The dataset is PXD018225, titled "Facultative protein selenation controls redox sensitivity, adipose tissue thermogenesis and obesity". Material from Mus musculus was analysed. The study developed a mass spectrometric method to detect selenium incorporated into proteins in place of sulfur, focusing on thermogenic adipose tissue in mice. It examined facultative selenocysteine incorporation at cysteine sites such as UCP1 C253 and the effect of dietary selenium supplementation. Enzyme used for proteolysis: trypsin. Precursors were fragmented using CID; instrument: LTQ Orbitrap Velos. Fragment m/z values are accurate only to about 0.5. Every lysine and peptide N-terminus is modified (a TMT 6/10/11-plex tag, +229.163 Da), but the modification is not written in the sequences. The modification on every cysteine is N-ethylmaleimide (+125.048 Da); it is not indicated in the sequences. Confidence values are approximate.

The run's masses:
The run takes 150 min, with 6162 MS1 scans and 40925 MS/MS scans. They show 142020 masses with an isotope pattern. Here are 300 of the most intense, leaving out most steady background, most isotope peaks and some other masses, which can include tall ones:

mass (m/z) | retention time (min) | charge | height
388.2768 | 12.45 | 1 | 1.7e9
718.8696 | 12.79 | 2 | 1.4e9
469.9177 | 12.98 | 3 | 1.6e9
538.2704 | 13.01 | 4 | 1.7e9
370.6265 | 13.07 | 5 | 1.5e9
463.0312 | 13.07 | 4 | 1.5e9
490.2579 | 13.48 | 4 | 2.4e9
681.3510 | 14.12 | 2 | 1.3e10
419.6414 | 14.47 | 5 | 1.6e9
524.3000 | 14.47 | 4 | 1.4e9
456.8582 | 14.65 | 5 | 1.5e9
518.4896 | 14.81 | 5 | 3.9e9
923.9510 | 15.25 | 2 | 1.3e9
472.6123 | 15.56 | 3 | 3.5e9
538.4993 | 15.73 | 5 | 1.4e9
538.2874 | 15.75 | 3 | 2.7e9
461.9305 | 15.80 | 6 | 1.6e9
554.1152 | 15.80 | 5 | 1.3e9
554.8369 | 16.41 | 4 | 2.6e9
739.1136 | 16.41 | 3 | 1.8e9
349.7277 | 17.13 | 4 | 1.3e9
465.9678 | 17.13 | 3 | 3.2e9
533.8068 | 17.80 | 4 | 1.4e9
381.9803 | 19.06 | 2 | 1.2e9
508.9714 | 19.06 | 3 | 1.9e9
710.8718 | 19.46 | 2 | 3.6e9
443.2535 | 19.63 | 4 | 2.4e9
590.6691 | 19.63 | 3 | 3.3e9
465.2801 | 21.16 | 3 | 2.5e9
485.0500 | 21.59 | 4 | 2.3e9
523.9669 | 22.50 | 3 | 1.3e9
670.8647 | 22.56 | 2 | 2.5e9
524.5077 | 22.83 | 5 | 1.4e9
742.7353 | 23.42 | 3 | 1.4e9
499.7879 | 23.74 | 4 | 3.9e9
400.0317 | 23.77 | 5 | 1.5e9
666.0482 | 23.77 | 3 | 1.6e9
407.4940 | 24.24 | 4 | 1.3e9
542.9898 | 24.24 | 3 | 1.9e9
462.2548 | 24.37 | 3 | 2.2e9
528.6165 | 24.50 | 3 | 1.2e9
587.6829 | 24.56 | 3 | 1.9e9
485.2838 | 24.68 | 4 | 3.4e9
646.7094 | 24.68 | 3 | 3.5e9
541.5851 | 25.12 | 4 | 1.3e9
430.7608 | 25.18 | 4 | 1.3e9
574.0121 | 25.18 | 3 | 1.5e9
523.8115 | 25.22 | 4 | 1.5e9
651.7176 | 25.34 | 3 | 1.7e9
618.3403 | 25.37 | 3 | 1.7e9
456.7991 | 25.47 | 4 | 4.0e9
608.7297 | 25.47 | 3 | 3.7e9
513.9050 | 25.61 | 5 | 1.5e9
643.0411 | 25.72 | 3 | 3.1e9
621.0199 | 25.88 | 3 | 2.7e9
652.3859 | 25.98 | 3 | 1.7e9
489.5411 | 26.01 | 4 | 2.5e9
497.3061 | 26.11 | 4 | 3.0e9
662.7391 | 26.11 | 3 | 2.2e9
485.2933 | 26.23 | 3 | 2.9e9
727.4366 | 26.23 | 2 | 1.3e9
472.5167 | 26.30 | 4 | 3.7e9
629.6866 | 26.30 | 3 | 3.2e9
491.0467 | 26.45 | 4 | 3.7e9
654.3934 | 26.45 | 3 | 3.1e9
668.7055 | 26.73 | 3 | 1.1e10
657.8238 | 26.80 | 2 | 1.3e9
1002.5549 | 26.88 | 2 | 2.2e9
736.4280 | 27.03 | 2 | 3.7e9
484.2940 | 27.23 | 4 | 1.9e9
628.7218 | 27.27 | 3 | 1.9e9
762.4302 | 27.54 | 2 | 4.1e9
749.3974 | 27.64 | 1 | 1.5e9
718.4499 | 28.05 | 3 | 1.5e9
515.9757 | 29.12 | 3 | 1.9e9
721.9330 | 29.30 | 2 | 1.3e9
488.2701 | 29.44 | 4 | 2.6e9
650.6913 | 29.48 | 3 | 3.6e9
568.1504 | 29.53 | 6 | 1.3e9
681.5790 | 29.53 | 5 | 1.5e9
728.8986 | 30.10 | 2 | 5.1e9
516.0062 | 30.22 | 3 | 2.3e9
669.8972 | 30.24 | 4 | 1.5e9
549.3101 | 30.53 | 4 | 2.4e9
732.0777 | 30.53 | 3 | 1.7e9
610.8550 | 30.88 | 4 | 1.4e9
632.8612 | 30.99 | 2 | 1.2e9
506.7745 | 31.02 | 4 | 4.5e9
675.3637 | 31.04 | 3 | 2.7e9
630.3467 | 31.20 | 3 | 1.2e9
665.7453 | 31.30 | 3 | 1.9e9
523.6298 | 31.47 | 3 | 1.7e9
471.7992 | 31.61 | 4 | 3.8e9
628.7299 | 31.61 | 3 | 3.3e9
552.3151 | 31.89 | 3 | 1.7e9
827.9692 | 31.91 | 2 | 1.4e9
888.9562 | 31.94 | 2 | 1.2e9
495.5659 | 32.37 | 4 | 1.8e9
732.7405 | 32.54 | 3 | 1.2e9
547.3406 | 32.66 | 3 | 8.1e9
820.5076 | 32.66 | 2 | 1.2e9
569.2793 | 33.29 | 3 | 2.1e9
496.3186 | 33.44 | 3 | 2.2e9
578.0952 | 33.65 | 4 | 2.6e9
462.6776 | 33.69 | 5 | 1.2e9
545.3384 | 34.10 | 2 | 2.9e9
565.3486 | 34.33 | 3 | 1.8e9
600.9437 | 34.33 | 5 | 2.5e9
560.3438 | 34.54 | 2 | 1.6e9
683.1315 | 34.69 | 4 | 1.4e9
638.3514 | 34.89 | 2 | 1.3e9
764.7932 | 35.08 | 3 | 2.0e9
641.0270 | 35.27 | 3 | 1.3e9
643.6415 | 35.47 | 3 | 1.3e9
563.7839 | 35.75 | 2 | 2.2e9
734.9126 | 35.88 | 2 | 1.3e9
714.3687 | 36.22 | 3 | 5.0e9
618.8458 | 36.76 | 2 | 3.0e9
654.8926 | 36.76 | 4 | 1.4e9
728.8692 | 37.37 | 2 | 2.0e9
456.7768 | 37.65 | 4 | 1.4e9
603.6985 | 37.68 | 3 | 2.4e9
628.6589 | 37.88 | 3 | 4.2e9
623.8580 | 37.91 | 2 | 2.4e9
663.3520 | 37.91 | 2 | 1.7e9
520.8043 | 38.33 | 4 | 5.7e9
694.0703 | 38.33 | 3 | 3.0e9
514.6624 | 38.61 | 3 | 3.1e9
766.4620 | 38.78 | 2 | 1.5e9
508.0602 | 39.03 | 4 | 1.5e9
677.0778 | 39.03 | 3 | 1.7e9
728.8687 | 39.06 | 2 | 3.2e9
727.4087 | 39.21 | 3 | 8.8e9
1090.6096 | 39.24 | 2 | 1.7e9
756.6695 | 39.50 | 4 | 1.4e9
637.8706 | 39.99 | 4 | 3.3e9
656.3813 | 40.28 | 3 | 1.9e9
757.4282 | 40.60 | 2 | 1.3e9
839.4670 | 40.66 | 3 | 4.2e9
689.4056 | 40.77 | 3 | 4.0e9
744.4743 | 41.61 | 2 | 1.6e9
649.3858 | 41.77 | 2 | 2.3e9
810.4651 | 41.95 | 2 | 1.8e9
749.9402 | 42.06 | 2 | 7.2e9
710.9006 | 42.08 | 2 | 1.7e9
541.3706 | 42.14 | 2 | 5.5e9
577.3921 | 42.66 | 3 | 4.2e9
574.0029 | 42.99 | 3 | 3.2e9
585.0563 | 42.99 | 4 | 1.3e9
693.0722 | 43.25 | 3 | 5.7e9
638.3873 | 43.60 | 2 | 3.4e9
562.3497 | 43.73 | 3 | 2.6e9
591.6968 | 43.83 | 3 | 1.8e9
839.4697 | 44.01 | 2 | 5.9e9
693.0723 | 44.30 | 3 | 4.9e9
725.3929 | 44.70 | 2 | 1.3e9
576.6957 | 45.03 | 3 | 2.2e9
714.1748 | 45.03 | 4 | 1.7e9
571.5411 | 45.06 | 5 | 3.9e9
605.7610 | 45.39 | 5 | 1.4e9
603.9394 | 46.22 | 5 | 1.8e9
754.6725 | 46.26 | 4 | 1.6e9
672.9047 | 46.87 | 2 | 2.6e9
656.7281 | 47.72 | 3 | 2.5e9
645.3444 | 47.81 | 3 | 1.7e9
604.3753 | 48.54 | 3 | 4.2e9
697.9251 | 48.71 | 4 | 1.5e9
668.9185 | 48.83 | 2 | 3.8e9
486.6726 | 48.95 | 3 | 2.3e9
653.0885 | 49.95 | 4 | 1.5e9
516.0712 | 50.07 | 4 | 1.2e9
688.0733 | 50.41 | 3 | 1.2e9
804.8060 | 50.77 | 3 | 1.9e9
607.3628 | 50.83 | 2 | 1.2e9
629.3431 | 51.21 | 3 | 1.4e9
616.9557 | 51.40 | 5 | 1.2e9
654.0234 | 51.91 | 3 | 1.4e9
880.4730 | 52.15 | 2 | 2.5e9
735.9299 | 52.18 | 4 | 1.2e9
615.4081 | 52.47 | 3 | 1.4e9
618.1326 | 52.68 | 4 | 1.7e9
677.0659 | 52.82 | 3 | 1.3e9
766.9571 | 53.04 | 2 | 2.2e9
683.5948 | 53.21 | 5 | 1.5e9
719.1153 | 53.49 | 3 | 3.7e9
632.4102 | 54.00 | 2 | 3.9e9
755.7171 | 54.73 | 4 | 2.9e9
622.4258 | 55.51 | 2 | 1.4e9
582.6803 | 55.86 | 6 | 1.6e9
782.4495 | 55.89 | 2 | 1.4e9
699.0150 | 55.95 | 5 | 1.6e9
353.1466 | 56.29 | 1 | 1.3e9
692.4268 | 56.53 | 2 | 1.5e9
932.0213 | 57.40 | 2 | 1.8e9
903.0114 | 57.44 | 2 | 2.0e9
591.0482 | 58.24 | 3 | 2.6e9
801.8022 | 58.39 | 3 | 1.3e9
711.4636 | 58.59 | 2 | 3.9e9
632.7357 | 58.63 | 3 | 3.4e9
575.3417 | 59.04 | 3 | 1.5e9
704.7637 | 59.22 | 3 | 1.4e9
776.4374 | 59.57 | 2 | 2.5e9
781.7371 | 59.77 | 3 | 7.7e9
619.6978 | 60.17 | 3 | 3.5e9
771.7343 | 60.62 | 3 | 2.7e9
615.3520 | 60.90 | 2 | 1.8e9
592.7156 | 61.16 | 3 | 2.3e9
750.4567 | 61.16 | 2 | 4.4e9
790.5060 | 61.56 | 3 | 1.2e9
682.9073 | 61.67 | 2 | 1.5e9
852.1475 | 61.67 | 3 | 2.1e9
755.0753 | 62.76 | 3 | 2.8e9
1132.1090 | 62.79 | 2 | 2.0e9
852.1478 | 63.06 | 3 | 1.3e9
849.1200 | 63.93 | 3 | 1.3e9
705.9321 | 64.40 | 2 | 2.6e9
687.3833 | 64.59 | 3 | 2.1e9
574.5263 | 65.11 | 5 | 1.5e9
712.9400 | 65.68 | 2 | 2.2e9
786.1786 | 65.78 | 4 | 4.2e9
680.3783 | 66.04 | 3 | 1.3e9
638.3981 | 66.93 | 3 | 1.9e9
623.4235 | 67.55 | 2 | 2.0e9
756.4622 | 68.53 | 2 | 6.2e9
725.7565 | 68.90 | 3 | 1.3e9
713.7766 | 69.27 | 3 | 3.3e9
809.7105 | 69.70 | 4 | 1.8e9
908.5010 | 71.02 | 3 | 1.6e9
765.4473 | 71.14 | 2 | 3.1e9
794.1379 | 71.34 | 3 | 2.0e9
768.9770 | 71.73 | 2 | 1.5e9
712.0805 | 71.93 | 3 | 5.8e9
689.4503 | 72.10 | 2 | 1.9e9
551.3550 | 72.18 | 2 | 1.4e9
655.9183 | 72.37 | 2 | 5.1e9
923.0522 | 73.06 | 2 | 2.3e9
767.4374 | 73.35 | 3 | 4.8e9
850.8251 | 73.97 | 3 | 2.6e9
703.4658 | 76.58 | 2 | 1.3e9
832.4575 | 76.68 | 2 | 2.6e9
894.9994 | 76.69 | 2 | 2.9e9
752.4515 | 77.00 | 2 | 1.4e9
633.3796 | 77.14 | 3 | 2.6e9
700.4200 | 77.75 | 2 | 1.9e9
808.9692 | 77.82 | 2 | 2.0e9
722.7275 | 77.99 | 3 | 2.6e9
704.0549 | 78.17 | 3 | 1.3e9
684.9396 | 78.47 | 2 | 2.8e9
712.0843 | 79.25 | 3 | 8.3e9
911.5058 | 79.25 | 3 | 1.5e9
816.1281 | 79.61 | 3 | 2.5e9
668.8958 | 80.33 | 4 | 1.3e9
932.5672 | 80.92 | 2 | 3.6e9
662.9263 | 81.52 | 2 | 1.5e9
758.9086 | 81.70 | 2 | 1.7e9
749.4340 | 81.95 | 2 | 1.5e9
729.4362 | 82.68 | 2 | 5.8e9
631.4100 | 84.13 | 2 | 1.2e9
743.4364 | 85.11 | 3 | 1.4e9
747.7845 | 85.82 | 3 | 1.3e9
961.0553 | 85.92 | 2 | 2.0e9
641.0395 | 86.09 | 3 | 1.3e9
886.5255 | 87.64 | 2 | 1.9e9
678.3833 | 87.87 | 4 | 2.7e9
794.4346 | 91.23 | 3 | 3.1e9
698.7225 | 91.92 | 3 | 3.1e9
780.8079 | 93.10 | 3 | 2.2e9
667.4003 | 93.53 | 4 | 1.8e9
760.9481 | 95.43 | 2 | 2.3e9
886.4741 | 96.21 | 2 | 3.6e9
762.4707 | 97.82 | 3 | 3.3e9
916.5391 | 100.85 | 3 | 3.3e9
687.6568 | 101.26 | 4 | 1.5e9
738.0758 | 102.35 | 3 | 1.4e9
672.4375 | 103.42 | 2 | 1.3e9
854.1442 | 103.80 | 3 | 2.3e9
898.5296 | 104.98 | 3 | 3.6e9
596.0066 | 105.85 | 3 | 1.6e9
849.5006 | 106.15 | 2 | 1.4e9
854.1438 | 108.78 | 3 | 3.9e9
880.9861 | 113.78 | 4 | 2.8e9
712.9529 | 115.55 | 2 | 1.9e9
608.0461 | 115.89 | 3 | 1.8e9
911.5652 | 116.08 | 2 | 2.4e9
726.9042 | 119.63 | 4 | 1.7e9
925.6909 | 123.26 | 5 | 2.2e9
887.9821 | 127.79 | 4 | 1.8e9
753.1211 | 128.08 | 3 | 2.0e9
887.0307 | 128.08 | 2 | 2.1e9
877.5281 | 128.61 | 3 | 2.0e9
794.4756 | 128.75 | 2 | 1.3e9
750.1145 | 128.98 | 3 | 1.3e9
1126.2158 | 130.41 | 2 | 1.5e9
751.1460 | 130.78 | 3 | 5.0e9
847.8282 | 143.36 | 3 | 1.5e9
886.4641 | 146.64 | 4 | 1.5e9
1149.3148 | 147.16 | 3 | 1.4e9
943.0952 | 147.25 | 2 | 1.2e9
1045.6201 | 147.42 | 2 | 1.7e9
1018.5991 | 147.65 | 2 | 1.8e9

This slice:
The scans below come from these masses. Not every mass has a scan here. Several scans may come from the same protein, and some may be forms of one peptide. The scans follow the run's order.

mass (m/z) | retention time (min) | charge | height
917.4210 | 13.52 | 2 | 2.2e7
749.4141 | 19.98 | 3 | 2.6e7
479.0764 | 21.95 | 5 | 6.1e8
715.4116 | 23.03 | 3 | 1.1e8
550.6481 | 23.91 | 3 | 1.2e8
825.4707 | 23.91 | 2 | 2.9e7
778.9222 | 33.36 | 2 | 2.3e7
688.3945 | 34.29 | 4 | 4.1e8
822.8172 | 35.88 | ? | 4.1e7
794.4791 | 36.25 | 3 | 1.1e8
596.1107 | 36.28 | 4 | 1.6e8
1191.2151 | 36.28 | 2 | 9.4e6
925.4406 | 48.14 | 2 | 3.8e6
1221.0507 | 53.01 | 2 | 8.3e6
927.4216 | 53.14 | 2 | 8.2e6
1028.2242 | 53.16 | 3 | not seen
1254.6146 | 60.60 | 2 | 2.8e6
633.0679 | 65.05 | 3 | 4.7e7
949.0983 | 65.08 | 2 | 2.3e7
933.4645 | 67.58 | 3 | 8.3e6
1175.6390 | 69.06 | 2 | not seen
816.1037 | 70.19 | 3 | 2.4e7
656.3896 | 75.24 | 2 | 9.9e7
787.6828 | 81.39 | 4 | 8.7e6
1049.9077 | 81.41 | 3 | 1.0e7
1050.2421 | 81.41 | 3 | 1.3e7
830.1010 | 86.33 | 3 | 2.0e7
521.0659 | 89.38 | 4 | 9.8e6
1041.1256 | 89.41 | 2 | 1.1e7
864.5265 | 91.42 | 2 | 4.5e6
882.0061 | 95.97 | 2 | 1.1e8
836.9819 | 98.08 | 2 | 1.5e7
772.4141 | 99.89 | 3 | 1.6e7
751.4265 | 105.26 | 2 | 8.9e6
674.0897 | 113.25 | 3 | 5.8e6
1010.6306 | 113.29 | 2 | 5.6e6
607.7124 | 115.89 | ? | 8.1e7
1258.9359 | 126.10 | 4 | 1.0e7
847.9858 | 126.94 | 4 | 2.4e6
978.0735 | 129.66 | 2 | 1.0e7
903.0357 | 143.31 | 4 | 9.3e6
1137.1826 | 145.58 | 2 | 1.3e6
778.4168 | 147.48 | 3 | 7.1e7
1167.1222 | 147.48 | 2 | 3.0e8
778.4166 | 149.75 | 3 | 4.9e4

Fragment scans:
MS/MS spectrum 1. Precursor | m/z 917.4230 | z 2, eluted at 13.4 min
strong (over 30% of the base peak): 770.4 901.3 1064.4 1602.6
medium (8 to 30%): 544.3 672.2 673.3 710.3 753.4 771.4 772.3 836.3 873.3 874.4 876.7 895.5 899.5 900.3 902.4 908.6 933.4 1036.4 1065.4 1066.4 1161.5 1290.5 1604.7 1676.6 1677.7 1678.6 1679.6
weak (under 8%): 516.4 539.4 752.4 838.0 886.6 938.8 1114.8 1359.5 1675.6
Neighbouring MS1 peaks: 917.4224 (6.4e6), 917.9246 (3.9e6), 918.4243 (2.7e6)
Top hit: GQECEYPPTQDGR
Match confidence: confident
Assignments:
y6: 673.3
y7: 770.4
y8: 933.4
y10: 1290.5
y11^2+: 710.3
b3: 544.3
b4: 772.3
b5: 901.3
b6: 1064.4
b7: 1161.5
b9: 1359.5
b11: 1602.6
y7-H2O: 752.4
a3: 516.4
a5: 873.3
a6: 1036.4
precursor-H2O^2+: 908.6
y7 iso1: 771.4
b5 iso1: 902.4
b6 iso1: 1065.4

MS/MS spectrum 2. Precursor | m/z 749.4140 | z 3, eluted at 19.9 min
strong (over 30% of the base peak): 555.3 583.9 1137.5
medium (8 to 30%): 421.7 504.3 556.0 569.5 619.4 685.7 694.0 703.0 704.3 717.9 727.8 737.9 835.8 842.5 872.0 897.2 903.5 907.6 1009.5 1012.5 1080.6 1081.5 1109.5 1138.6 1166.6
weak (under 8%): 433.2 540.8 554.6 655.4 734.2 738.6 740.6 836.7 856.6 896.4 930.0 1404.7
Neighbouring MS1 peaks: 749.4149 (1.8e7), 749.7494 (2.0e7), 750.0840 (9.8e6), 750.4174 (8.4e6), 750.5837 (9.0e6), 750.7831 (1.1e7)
Top hit: TGPP[+15.9949]GPSGIAGPP[+15.9949]GPP[+15.9949]GAAGK
Match confidence: likely
Assignments:
y2: 433.2
y3: 504.3
y7: 842.5
y7^2+: 421.7
y9: 1012.5
y10: 1109.5
y10^2+: 555.3
y11: 1166.6
y11^2+: 583.9
y12^2+: 619.4
y14^2+: 704.3
y19^2+: 930.0
b5: 655.4
b8: 896.4
b9: 1009.5
b10: 1080.6
b10^2+: 540.8
b11: 1137.5
b11^2+: 569.5
b14: 1404.7
b14^2+: 703.0
b18^2+: 872.0
b19^2+: 907.6
b6-H2O: 734.2
b14-H2O^2+: 694.0
b10 iso1: 1081.5
b11 iso1: 1138.6

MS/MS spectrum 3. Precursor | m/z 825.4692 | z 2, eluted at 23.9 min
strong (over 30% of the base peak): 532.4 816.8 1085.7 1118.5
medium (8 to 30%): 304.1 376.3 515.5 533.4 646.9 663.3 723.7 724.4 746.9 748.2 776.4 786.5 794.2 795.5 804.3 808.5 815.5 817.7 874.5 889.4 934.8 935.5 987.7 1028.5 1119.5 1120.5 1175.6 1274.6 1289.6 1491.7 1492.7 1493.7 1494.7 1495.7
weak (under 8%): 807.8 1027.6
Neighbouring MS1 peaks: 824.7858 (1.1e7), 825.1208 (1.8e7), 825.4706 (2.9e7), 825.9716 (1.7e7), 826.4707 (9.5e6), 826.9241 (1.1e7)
Top hit: MNGMLLNDRK
Match confidence: confident
Assignments:
y1: 376.3
y2: 532.4
y5: 874.5
y6: 987.7
y8: 1175.6
y9: 1289.6
b4: 663.3
b5: 776.4
b6: 889.4
b9: 1274.6
y7 or b8: 1118.5
precursor-H2O^2+: 816.8
y2 iso1: 533.4

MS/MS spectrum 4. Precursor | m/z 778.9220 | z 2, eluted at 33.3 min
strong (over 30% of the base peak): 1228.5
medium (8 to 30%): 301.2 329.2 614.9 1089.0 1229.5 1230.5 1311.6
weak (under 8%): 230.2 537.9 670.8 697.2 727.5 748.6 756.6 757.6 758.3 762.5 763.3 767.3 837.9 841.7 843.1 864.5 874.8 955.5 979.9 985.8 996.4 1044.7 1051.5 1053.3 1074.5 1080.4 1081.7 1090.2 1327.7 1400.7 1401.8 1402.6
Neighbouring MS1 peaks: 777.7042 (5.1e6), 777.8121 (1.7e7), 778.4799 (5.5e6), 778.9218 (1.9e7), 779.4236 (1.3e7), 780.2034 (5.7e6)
Top hit: VPGPLTQEMEAR
Match confidence: confident
Assignments:
y6: 763.3
y9: 1074.5
y9^2+: 537.9
y11: 1228.5
y11^2+: 614.9
b1: 329.2
b8: 1051.5
b10: 1311.6
a1: 301.2
y11 iso1: 1229.5

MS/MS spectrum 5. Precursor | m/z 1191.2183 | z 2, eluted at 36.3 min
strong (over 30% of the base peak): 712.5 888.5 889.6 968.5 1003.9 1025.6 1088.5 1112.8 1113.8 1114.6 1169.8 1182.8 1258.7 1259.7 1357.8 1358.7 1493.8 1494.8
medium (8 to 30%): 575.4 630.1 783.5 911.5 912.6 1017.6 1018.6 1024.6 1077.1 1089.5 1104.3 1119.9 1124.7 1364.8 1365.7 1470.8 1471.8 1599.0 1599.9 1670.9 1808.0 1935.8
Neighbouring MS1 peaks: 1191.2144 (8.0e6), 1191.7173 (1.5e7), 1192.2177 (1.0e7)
Top hit: SKVDEAVAVLQAHQAK
Match confidence: confident
Assignments:
y3: 575.4
y4: 712.5
y5: 783.5
y6: 911.5
y7: 1024.6
y11: 1364.8
y12: 1493.8
b4: 888.5
b5: 1017.6
b6: 1088.5
b8: 1258.7
b8^2+: 630.1
b9: 1357.8
b10: 1470.8
b11: 1599.0
b4 iso1: 889.6
b6 iso1: 1089.5

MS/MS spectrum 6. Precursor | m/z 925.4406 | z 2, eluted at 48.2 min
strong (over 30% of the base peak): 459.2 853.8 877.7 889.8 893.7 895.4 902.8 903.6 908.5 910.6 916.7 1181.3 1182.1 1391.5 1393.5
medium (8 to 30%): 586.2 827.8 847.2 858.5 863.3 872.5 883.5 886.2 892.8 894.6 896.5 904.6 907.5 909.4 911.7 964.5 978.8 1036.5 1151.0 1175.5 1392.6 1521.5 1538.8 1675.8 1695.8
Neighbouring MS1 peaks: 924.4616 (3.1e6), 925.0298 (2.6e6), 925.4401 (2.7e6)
Top hit: NCWQNYLDFHR
Match confidence: probable
Assignments:
y3: 459.2
y7: 964.5
b4: 886.2
b8: 1391.5
b9: 1538.8
b10: 1675.8
b9-NH3: 1521.5
a4: 858.5
precursor-H2O^2+: 916.7
b8 iso1: 1392.6

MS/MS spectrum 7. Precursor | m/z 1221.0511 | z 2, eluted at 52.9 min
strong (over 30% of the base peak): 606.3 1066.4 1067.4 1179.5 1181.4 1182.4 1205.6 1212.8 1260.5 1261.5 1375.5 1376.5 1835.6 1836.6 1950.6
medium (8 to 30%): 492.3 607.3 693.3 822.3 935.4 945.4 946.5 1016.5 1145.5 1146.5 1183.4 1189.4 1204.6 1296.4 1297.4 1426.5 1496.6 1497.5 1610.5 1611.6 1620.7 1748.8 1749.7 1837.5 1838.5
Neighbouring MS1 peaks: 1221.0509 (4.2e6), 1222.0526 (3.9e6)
Top hit: VYNPQNAEDDMIEMEEER
Match confidence: confident
Assignments:
y5: 693.3
y6: 822.3
y7: 935.4
y8: 1066.4
y9: 1181.4
y10: 1296.4
y12: 1496.6
y13: 1610.5
y15: 1835.6
b2: 492.3
b3: 606.3
b6: 945.4
b7: 1016.5
b8: 1145.5
b9: 1260.5
b10: 1375.5
b13: 1748.8
precursor-NH3^2+: 1212.8
b3 iso1: 607.3
b6 iso1: 946.5
y8 iso1: 1067.4
y13 iso1: 1611.6

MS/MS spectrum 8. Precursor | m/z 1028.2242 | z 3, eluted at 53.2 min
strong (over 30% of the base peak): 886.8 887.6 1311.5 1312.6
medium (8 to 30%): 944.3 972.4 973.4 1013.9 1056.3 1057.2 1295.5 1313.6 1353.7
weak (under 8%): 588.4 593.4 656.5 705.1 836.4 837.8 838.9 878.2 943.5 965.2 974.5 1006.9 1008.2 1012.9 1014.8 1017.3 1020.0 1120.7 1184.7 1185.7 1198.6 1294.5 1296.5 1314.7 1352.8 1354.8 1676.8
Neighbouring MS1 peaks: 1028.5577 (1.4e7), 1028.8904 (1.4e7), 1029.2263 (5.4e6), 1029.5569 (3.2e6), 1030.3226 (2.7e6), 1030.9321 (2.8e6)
Top hit: DTPAETQPQNPPPQPAPNAWQVIK
Match confidence: probable
Assignments:
y3: 588.4
y8: 1184.7
y10: 1352.8
y13^2+: 837.8
y14^2+: 886.8
y15^2+: 943.5
y17^2+: 1056.3
b7: 972.4
b10: 1311.5
b10-NH3: 1294.5
a7: 944.3
b10 iso1: 1312.6

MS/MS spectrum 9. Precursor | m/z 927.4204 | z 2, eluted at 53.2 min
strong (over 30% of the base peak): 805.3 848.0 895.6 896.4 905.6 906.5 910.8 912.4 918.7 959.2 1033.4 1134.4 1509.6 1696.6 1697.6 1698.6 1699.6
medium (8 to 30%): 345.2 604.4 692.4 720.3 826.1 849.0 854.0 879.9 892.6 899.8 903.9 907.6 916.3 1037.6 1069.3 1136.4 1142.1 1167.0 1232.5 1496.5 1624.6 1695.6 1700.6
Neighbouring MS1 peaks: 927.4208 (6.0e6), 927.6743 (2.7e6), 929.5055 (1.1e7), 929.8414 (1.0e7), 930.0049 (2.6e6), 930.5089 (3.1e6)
Top hit: DCFTCSNCK
Match confidence: confident
Assignments:
y2: 604.4
y4: 805.3
y5: 1033.4
y6: 1134.4
y8: 1509.6
b1: 345.2
b3: 720.3
b6: 1136.4
b7-H2O: 1232.5
a3: 692.4
precursor-H2O^2+: 918.7

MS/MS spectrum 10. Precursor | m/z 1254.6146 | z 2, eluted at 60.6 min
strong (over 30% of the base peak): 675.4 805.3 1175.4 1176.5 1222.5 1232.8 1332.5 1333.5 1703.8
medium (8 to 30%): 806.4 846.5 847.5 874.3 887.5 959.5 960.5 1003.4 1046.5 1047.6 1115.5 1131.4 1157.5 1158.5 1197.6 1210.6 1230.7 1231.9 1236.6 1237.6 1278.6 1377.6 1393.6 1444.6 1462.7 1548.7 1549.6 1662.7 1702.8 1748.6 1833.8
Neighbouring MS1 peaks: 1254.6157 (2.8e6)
Top hit: FVFHNEQVYCPDCAK
Match confidence: confident
Assignments:
y3: 675.4
y5: 887.5
y6: 1115.5
y7: 1278.6
y8: 1377.6
y11: 1748.6
b5: 874.3
b6: 1003.4
b7: 1131.4
b8: 1230.7
b9: 1393.6
b12: 1833.8
a5: 846.5
b8 iso1: 1231.9

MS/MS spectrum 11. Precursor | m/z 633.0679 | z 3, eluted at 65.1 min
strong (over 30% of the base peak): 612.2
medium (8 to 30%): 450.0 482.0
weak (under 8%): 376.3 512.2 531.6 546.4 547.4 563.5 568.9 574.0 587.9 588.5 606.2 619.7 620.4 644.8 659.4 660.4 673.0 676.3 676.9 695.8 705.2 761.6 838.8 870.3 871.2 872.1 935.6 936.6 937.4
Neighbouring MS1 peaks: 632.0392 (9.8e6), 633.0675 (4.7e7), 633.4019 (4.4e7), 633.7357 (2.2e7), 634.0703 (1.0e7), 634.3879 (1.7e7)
Top hit: M[+15.9949]KLDYILGLK
Match confidence: confident
Assignments:
y3: 546.4
y4: 659.4
y6: 935.6
b4^2+: 482.0
b5^2+: 563.5
b7^2+: 676.3
b8^2+: 705.2
y3 iso1: 547.4
y4 iso1: 660.4
y6 iso1: 936.6

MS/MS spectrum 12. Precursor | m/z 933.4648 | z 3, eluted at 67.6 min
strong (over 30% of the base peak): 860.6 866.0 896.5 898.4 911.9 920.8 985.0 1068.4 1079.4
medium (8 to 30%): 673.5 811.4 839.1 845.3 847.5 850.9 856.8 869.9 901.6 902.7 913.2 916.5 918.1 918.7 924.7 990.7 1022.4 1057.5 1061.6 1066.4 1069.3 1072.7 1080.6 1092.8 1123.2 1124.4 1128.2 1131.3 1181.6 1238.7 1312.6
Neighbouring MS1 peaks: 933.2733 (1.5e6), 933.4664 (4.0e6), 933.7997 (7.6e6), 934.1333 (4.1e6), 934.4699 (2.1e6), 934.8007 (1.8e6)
Top hit: VMGNDLGYPQQGQLGLSSGETDFR
Match confidence: probable
Assignments:
y7: 811.4
y8: 898.4
y10: 1068.4
y11: 1181.6
y16^2+: 860.6
b7: 916.5
b8: 1079.4
b14^2+: 866.0
b19^2+: 1066.4
b20^2+: 1131.3
b23^2+: 1312.6
b19-H2O^2+: 1057.5
y10 iso1: 1069.3
b8 iso1: 1080.6

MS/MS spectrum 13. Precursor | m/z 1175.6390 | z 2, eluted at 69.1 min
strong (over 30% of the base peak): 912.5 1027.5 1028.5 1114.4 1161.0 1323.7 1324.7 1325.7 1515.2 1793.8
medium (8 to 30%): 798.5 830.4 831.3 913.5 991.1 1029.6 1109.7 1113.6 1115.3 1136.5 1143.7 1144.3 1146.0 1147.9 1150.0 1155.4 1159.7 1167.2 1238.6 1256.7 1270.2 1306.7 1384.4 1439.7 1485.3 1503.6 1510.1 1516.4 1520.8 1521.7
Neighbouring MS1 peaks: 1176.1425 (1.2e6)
Top hit: ISQPAADDPLPSVPYGQLPR
Match confidence: possible
Assignments:
y7: 830.4
y10: 1113.6
y12: 1323.7
b7: 912.5
b8: 1027.5
b13: 1520.8
y12-NH3 or a11: 1306.7
b7 iso1: 913.5
b13 iso1: 1521.7

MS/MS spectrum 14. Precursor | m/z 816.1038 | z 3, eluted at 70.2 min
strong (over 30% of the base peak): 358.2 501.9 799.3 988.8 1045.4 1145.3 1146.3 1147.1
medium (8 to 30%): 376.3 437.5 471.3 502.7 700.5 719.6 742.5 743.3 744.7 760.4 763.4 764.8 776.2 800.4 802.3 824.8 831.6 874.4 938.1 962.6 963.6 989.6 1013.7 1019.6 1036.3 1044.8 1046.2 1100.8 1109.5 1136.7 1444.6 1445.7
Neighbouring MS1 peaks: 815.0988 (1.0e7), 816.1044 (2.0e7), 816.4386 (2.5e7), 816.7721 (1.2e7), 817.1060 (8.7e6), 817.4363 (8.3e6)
Top hit: QITQVYGFYDECLRK
Match confidence: confident
Assignments:
y1: 376.3
y4^2+: 437.5
y9^2+: 743.3
y10^2+: 824.8
y11^2+: 874.4
y12^2+: 938.1
y13^2+: 988.8
y14^2+: 1045.4
b1: 358.2
b2: 471.3
b4: 700.5
b5: 799.3
b6: 962.6
b7: 1019.6
b10: 1444.6
b14^2+ or y14-H2O^2+: 1036.3
b5 iso1: 800.4
b10 iso1: 1445.7

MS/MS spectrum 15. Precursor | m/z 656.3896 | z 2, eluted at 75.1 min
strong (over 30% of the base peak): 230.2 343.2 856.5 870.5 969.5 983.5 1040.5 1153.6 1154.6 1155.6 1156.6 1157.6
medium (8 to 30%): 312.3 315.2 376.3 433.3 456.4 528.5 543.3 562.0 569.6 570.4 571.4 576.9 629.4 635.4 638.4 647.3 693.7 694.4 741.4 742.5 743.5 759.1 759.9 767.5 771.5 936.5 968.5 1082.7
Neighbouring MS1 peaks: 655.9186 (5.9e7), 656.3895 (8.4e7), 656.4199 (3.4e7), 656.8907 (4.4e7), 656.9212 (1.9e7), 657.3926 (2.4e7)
Top hit: LLSCVLGPR
Match confidence: confident
Assignments:
y7: 856.5
y8: 969.5
b1: 343.2
b2: 456.4
b3: 543.3
b4: 771.5
b5: 870.5
b6: 983.5
b7: 1040.5
a1: 315.2
precursor-H2O^2+: 647.3

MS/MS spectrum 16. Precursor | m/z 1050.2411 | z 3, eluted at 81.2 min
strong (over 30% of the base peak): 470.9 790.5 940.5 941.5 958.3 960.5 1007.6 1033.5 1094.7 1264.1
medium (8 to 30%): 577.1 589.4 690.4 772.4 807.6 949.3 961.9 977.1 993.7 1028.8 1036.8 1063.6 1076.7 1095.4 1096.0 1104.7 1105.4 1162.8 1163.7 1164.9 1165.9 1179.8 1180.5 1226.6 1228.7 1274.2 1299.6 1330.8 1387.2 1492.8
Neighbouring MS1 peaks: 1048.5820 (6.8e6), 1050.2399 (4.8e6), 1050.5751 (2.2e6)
Top hit: RDGVPADPDNIYLTTGASDGISTILK via the M+1 peak
Match confidence: probable
Assignments:
y5: 790.5
y7: 960.5
y9: 1162.8
y13: 1492.8
y19^2+: 1104.7
b7: 940.5
b7^2+: 470.9
b9^2+: 577.1
b11^2+: 690.4
b16^2+: 958.3
b17^2+: 993.7
b19^2+: 1094.7
b21^2+: 1179.8
b25^2+: 1387.2
y9 iso1: 1163.7

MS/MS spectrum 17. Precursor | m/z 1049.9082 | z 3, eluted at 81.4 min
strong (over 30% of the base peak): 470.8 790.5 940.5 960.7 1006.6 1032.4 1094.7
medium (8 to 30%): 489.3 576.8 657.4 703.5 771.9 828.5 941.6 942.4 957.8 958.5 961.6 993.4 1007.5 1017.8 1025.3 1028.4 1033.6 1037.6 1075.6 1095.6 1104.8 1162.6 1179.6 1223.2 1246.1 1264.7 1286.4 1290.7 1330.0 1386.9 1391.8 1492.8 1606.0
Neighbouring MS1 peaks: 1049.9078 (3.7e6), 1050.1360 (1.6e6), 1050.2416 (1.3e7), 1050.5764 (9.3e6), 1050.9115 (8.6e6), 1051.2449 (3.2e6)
Top hit: RDGVPADPDNIYLTTGASDGISTILK
Match confidence: confident
Assignments:
y2: 489.3
y4: 703.5
y5: 790.5
y7: 960.7
y8: 1075.6
y9: 1162.6
y11: 1290.7
y12: 1391.8
y13: 1492.8
y14: 1606.0
y19^2+: 1104.8
y22^2+: 1246.1
b4: 657.4
b7: 940.5
b7^2+: 470.8
b8: 1037.6
b9^2+: 576.8
b12^2+: 771.9
b13^2+: 828.5
b16^2+: 957.8
b17^2+: 993.4
b19^2+: 1094.7
b21^2+: 1179.6
b22^2+: 1223.2
b24^2+: 1330.0
b25^2+: 1386.9
b23-H2O^2+: 1264.7
y7 iso1: 961.6

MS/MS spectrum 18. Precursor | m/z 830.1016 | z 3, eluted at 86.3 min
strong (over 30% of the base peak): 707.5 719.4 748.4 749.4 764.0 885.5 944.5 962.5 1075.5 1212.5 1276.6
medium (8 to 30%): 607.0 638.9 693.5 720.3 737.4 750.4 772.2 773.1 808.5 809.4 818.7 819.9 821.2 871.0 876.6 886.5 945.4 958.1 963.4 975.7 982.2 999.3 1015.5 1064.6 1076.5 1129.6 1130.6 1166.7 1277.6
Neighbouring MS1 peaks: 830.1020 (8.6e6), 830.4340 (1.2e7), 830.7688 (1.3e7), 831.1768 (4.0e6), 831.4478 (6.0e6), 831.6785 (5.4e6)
Top hit: GYALNPVANFHLQN[+0.9840]GAVMWR
Match confidence: confident
Assignments:
y6: 719.4
y8: 962.5
y9: 1075.5
y10: 1212.5
y10^2+: 607.0
y12^2+: 737.4
y13^2+: 773.1
y15^2+: 871.0
b5: 748.4
b7: 944.5
b8: 1015.5
b9: 1129.6
b10: 1276.6
b10^2+: 638.9
b11^2+: 707.5
b12^2+: 764.0
b14^2+: 885.5
b17^2+: 999.3
b18^2+: 1064.6
b14-H2O^2+: 876.6
y6 iso1: 720.3
b5 iso1: 749.4
y8 iso1: 963.4
y9 iso1: 1076.5
b9 iso1: 1130.6
b10 iso1: 1277.6

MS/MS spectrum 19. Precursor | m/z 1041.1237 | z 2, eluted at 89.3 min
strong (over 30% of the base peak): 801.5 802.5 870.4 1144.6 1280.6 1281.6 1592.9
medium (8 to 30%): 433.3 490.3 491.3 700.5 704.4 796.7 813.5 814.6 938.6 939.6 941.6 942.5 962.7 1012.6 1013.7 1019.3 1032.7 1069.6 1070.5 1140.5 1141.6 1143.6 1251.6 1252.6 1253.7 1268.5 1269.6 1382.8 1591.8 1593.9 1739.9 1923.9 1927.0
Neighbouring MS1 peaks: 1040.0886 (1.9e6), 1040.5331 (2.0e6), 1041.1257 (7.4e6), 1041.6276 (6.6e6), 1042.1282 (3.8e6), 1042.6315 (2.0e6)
Top hit: LFPLIQAMHPSLAGK
Match confidence: confident
Assignments:
y2: 433.3
y5: 704.4
y6: 801.5
y7: 938.6
y8: 1069.6
y9: 1140.5
y13: 1591.8
y13^2+: 796.7
y14^2+: 870.4
b2: 490.3
b4: 700.5
b5: 813.5
b6: 941.6
b7: 1012.6
b8: 1143.6
b9: 1280.6
y10-NH3: 1251.6
y6 iso1: 802.5
b6 iso1: 942.5

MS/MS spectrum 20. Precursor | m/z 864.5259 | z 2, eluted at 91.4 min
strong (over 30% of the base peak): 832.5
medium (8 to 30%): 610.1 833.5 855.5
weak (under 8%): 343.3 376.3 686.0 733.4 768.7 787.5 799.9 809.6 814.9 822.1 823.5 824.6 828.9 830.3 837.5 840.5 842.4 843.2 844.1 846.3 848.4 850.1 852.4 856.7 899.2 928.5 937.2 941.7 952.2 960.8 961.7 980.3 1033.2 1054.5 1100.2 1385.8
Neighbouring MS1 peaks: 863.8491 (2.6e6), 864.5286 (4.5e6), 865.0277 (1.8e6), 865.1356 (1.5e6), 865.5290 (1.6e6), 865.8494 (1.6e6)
Top hit: LLAM[+15.9949]LTTYVTK
Match confidence: probable
Assignments:
y1: 376.3
y5: 840.5
y6: 941.7
y10: 1385.8
b1: 343.3
b5: 787.5
y5-NH3: 823.5
a7: 961.7
precursor-H2O^2+: 855.5

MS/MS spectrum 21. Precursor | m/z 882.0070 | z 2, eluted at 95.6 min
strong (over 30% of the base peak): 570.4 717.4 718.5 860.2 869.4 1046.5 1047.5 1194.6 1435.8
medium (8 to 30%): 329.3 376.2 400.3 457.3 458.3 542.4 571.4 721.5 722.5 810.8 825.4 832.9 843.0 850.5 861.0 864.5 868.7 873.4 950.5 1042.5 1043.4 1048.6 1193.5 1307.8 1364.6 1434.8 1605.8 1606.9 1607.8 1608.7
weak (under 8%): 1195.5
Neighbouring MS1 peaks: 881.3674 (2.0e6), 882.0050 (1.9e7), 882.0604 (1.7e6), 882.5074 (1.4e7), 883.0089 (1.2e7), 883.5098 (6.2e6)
Top hit: VAGIFPCPTFK
Match confidence: confident
Assignments:
y1: 376.2
y4: 721.5
y6: 1046.5
y7: 1193.5
y10: 1434.8
b1: 329.3
b2: 400.3
b3: 457.3
b4: 570.4
b5: 717.4
b7: 1042.5
a4: 542.4
b4 iso1: 571.4

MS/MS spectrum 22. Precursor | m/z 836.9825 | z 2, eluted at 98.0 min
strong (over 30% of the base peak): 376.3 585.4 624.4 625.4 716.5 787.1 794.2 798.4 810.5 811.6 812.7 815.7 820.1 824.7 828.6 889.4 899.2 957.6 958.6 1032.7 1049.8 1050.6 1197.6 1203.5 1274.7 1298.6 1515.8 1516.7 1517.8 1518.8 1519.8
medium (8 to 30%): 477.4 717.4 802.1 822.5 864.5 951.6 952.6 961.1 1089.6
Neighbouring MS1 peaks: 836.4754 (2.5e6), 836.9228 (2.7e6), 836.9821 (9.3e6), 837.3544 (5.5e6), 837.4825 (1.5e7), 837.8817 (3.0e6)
Top hit: GLANMFSVFTK
Match confidence: confident
Assignments:
y1: 376.3
y2: 477.4
y3: 624.4
y5: 810.5
y6: 957.6
b4: 585.4
b5: 716.5
b8: 1049.8
y5 iso1: 811.6
b8 iso1: 1050.6

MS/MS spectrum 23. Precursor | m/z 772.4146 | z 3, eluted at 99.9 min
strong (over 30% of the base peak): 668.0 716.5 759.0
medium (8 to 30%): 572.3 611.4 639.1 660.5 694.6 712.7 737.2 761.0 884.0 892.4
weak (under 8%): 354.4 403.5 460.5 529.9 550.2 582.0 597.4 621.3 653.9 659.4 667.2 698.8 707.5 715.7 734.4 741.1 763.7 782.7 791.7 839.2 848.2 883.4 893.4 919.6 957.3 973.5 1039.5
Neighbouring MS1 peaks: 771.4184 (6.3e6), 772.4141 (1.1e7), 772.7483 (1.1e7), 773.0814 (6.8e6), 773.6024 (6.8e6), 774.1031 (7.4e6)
Top hit: HLLNVINENFGTLAFCR
Match confidence: confident
Assignments:
y3: 550.2
y4: 621.3
y5: 734.4
y7: 892.4
y8: 1039.5
y11^2+: 698.8
b4: 707.5
b4^2+: 354.4
b6: 919.6
b6^2+: 460.5
b8^2+: 582.0
b9^2+: 639.1
b10^2+: 712.7
b11^2+: 741.1
b12^2+: 791.7
b13^2+: 848.2
b14^2+: 883.4
b15^2+: 957.3
y5-H2O: 716.5
y7 iso1: 893.4

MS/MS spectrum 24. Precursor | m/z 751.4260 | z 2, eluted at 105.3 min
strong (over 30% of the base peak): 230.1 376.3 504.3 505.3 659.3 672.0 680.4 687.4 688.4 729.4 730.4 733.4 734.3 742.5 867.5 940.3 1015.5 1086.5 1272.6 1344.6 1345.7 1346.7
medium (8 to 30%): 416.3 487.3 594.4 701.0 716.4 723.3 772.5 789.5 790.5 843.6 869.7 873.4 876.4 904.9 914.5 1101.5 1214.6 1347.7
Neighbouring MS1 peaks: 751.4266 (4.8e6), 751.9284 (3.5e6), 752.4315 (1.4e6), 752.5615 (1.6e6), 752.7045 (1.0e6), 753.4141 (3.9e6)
Top hit: WATALTCLLR
Match confidence: confident
Assignments:
y5: 730.4
y6: 843.6
y7: 914.5
y8: 1015.5
y9: 1086.5
b1: 416.3
b2: 487.3
b4: 659.3
b5: 772.5
b6: 873.4
b7: 1101.5
b8: 1214.6
precursor-H2O^2+: 742.5

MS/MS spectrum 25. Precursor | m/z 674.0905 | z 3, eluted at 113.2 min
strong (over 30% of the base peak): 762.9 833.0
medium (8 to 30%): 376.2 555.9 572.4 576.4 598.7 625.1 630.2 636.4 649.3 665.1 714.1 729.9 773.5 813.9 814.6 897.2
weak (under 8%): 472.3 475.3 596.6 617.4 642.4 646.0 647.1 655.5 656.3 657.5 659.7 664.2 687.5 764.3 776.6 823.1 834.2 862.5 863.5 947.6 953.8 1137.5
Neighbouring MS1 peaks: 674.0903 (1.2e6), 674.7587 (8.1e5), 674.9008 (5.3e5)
Top hit: VLAFSLSPITSVTVK
Match confidence: probable
Assignments:
y1: 376.2
y2: 475.3
y3: 576.4
b7: 947.6
b10^2+: 630.2
b13^2+: 773.5
b14^2+: 823.1
b4-H2O: 642.4
b12-H2O^2+: 714.1
b14-H2O^2+: 813.9

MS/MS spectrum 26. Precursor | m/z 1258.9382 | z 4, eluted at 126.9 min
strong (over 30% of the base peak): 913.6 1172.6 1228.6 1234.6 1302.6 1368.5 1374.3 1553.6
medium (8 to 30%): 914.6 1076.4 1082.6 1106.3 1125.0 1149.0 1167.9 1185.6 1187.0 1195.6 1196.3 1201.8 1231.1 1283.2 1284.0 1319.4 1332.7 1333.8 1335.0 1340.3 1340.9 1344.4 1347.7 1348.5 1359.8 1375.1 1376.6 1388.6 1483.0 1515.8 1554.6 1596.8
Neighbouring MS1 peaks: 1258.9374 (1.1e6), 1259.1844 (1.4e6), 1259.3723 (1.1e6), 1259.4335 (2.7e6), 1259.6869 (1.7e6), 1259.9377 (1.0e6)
Top hit: no peptide assigned

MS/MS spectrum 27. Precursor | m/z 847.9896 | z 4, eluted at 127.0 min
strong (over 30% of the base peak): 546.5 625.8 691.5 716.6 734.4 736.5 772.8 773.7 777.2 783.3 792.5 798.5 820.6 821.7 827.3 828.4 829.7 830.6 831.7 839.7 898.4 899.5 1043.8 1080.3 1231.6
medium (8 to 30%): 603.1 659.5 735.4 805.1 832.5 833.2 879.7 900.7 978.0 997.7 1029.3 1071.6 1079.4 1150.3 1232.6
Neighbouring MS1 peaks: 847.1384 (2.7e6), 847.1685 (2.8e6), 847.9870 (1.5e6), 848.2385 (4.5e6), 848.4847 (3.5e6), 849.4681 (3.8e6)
Top hit: NFKQDLINLLVTQATPHVAPVMPLDR
Match confidence: probable
Assignments:
y7: 827.3
y8: 898.4
y9: 997.7
y11: 1231.6
y19^3+: 691.5
y22^3+: 805.1
b5^2+: 546.5
b6^2+: 603.1
b7^2+: 659.5
b8^2+: 716.6
b9^2+: 772.8
b10^2+: 829.7
b14^2+: 1029.3
b15^2+: 1079.4
a3: 820.6
y7 iso1: 828.4
y8 iso1: 899.5
y11 iso1: 1232.6

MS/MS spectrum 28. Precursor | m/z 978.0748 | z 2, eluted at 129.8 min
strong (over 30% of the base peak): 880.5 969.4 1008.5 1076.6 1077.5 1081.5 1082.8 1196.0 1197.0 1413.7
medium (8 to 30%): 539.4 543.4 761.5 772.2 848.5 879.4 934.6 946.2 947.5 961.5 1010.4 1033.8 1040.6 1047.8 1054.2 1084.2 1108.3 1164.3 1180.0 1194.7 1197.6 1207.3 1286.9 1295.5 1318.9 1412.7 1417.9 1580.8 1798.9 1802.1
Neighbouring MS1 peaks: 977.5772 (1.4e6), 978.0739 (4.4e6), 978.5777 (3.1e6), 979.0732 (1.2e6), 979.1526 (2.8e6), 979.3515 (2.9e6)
Top hit: SLLSMLSDLQVYK
Match confidence: confident
Assignments:
y2: 539.4
y5: 879.4
y7: 1081.5
y8: 1194.7
y10: 1412.7
b3: 543.4
b5: 761.5
b7: 961.5
b8: 1076.6
precursor-H2O^2+: 969.4
b8 iso1: 1077.5

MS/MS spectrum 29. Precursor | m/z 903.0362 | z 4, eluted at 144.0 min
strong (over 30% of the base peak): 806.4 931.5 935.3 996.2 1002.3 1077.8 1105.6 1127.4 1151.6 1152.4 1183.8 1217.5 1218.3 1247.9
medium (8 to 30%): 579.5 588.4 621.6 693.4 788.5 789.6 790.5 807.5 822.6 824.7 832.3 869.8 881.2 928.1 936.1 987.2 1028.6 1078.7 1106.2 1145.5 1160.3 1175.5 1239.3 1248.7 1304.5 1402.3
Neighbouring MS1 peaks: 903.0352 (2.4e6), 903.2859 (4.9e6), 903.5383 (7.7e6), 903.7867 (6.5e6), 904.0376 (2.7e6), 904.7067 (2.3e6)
Top hit: TGAFSIPVIQIVYETLKDQQEGKK
Match confidence: confident
Assignments:
y8^2+: 824.7
y9^2+: 881.2
y10^2+: 931.5
y12^2+: 1077.8
y13^2+: 1127.4
y14^2+: 1183.8
y15^2+: 1247.9
y15^3+: 832.3
y16^2+: 1304.5
y16^3+: 869.8
y18^2+: 1402.3
y18^3+: 935.3
b5: 693.4
b6: 806.4
b17^2+: 1160.3
b18^2+: 1217.5
b6-H2O: 788.5
b4-H2O or y6^2+: 588.4
y20^3+ or b8: 1002.3
y6 or y14-NH3^2+: 1175.5
b6 iso1: 807.5

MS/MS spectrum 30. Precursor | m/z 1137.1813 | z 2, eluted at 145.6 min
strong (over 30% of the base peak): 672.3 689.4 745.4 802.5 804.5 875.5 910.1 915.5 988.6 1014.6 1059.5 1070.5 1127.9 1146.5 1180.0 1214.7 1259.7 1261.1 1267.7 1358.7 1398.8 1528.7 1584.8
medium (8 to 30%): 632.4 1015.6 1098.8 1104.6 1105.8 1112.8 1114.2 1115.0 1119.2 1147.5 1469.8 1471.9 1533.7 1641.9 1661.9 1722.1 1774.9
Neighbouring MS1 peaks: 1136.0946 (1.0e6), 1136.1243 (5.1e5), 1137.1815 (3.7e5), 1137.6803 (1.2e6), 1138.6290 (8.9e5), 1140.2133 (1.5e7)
Top hit: SLTTLGLVISALADQGAGK
Match confidence: confident
Assignments:
y5: 689.4
y6: 804.5
y7: 875.5
y8: 988.6
y9: 1059.5
y10: 1146.5
y11: 1259.7
y12: 1358.7
y13: 1471.9
y14: 1528.7
y15: 1641.9
b4: 632.4
b5: 745.4
b6: 802.5
b7: 915.5
b8: 1014.6
b10: 1214.7
b12: 1398.8
b13: 1469.8
b14: 1584.8
b11-H2O: 1267.7
b8 iso1: 1015.6
y10 iso1: 1147.5

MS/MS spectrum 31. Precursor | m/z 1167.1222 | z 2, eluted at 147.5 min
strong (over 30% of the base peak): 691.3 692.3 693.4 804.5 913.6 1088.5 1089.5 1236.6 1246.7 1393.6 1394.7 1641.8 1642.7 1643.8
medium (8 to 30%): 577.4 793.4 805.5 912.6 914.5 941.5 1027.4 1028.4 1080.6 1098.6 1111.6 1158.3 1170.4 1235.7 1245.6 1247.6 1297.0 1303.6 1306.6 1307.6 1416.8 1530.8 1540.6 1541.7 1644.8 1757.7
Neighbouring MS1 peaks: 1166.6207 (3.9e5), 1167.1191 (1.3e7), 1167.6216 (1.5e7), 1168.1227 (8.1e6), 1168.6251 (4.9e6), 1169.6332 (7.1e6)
Top hit: ALYDTFSAFGNILSCK
Match confidence: confident
Assignments:
y3: 691.3
y4: 804.5
y7: 1088.5
y8: 1235.7
y9: 1306.6
y10: 1393.6
y11: 1540.6
y12: 1641.8
b3: 577.4
b4: 692.3
b5: 793.4
b7: 1027.4
b8: 1098.6
b9: 1245.6
b11: 1416.8
b13: 1642.7
b8-H2O: 1080.6
a6: 912.6
precursor-H2O^2+: 1158.3
b4 iso1: 693.4
y4 iso1: 805.5
b7 iso1: 1028.4
y7 iso1: 1089.5
y10 iso1: 1394.7
b13 iso1: 1643.8

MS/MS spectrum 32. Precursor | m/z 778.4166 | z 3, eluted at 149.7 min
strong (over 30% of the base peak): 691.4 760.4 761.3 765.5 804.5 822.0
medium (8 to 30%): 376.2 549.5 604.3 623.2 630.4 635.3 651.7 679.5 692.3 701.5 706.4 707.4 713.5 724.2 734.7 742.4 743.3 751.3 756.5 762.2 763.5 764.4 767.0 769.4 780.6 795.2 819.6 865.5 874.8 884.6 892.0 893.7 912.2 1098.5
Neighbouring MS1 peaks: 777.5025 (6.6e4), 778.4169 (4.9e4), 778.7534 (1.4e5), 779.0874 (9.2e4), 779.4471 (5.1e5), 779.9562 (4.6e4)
Same neutral mass as scan 31, at another charge, but 2 min later. Recurring here: that scan's b8, y3 and y4.
Top hit: ALYDTFSAFGNILSCK
Match confidence: probable
Assignments:
y1: 376.2
y2: 604.3
y3: 691.4
y4: 804.5
b8: 1098.5
b9^2+: 623.2
b12^2+: 765.5
b14^2+: 865.5
b12-H2O^2+: 756.5

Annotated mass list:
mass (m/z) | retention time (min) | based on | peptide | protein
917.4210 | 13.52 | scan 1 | GQECEYPPTQDGR | Metap2
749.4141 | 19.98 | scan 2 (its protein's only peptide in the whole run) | TGPP[+15.9949]GPSGIAGPP[+15.9949]GPP[+15.9949]GAAGK (uncertain) | Col1a2, if the peptide is right (rests on one peptide)
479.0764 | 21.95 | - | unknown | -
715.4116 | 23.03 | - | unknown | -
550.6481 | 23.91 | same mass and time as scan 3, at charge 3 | MNGMLLNDRK | Pabpc1 (or a close relative)
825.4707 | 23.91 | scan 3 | MNGMLLNDRK | Pabpc1 (or a close relative)
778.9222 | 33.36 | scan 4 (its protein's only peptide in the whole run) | VPGPLTQEMEAR | Ankzf1 (rests on one peptide)
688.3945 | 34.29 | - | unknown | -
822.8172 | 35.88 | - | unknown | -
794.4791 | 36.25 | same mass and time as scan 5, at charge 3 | SKVDEAVAVLQAHQAK | Pabpc1
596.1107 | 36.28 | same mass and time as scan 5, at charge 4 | SKVDEAVAVLQAHQAK | Pabpc1
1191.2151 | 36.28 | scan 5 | SKVDEAVAVLQAHQAK | Pabpc1
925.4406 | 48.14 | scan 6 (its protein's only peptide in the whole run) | NCWQNYLDFHR | Cox6b1 (rests on one peptide)
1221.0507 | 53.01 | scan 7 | VYNPQNAEDDMIEMEEER | Nucb2
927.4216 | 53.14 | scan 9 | DCFTCSNCK | Fhl1
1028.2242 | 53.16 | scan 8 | DTPAETQPQNPPPQPAPNAWQVIK | Clptm1
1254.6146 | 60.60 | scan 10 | FVFHNEQVYCPDCAK | Fhl1
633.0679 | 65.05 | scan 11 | M[+15.9949]KLDYILGLK | Rps9
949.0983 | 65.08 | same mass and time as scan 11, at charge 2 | M[+15.9949]KLDYILGLK | Rps9
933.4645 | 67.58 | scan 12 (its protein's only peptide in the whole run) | VMGNDLGYPQQGQLGLSSGETDFR | Nr3c1 (rests on one peptide)
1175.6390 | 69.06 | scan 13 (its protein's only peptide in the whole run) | ISQPAADDPLPSVPYGQLPR (uncertain) | Caskin2, if the peptide is right (rests on one peptide)
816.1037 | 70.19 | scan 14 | QITQVYGFYDECLRK | Ppp2ca (or a close relative)
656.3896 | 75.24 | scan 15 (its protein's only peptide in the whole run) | LLSCVLGPR | Abhd16a (rests on one peptide)
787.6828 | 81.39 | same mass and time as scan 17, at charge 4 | RDGVPADPDNIYLTTGASDGISTILK | Gpt2
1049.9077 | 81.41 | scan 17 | RDGVPADPDNIYLTTGASDGISTILK | Gpt2
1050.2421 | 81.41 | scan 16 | RDGVPADPDNIYLTTGASDGISTILK via the M+1 peak | Gpt2
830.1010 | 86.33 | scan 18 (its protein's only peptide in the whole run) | GYALNPVANFHLQN[+0.9840]GAVMWR | Mlycd (rests on one peptide)
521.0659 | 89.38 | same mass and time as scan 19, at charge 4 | LFPLIQAMHPSLAGK | Pabpc1
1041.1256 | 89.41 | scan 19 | LFPLIQAMHPSLAGK | Pabpc1
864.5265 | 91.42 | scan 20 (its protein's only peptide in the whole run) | LLAM[+15.9949]LTTYVTK | Protein C19orf12 homolog (Q8WUR0) (rests on one peptide)
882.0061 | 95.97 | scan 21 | VAGIFPCPTFK | Clptm1
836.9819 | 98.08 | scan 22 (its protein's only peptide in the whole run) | GLANMFSVFTK | Tnfaip2 (rests on one peptide)
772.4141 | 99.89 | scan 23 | HLLNVINENFGTLAFCR | Metap2
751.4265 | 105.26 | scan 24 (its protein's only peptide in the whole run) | WATALTCLLR | Sphk2 (rests on one peptide)
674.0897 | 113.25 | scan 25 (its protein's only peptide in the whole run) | VLAFSLSPITSVTVK | Tmem62 (rests on one peptide)
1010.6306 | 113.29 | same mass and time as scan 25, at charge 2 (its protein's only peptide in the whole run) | VLAFSLSPITSVTVK | Tmem62 (rests on one peptide)
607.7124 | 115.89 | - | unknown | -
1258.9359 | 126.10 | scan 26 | unknown | -
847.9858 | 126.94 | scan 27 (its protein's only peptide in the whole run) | NFKQDLINLLVTQATPHVAPVMPLDR | Pgap1 (rests on one peptide)
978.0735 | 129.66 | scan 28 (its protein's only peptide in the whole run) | SLLSMLSDLQVYK | Cul4a (rests on one peptide)
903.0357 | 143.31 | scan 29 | TGAFSIPVIQIVYETLKDQQEGKK | Ddx1
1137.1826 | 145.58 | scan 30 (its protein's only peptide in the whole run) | SLTTLGLVISALADQGAGK | Kif13b (rests on one peptide)
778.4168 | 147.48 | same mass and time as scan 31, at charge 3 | ALYDTFSAFGNILSCK | Pabpc1
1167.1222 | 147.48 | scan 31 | ALYDTFSAFGNILSCK | Pabpc1
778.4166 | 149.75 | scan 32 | ALYDTFSAFGNILSCK | Pabpc1

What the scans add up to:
- Scans 1 and 23: 2 peptides of Methionine aminopeptidase 2 (Metap2, O08663). These scans cover residues 132-144 and 401-417 of its 478 residues.
- Scans 3, 5, 19, 31 and 32: 4 peptides of Polyadenylate-binding protein 1 (Pabpc1, P29341). These scans cover residues 114-129, 158-167, 566-580 and 605-620 of its 636 residues. 1 of the peptides could also come from a close relative.
- Scans 8 and 21: 2 peptides of Putative lipid scramblase CLPTM1 (Clptm1, Q8VBZ3). These scans cover residues 34-57 and 448-458 of its 664 residues.
- Scans 9 and 10: 2 peptides of Four and a half LIM domains protein 1 (Fhl1, P97447). These scans cover residues 125-133 and 264-278 of its 280 residues.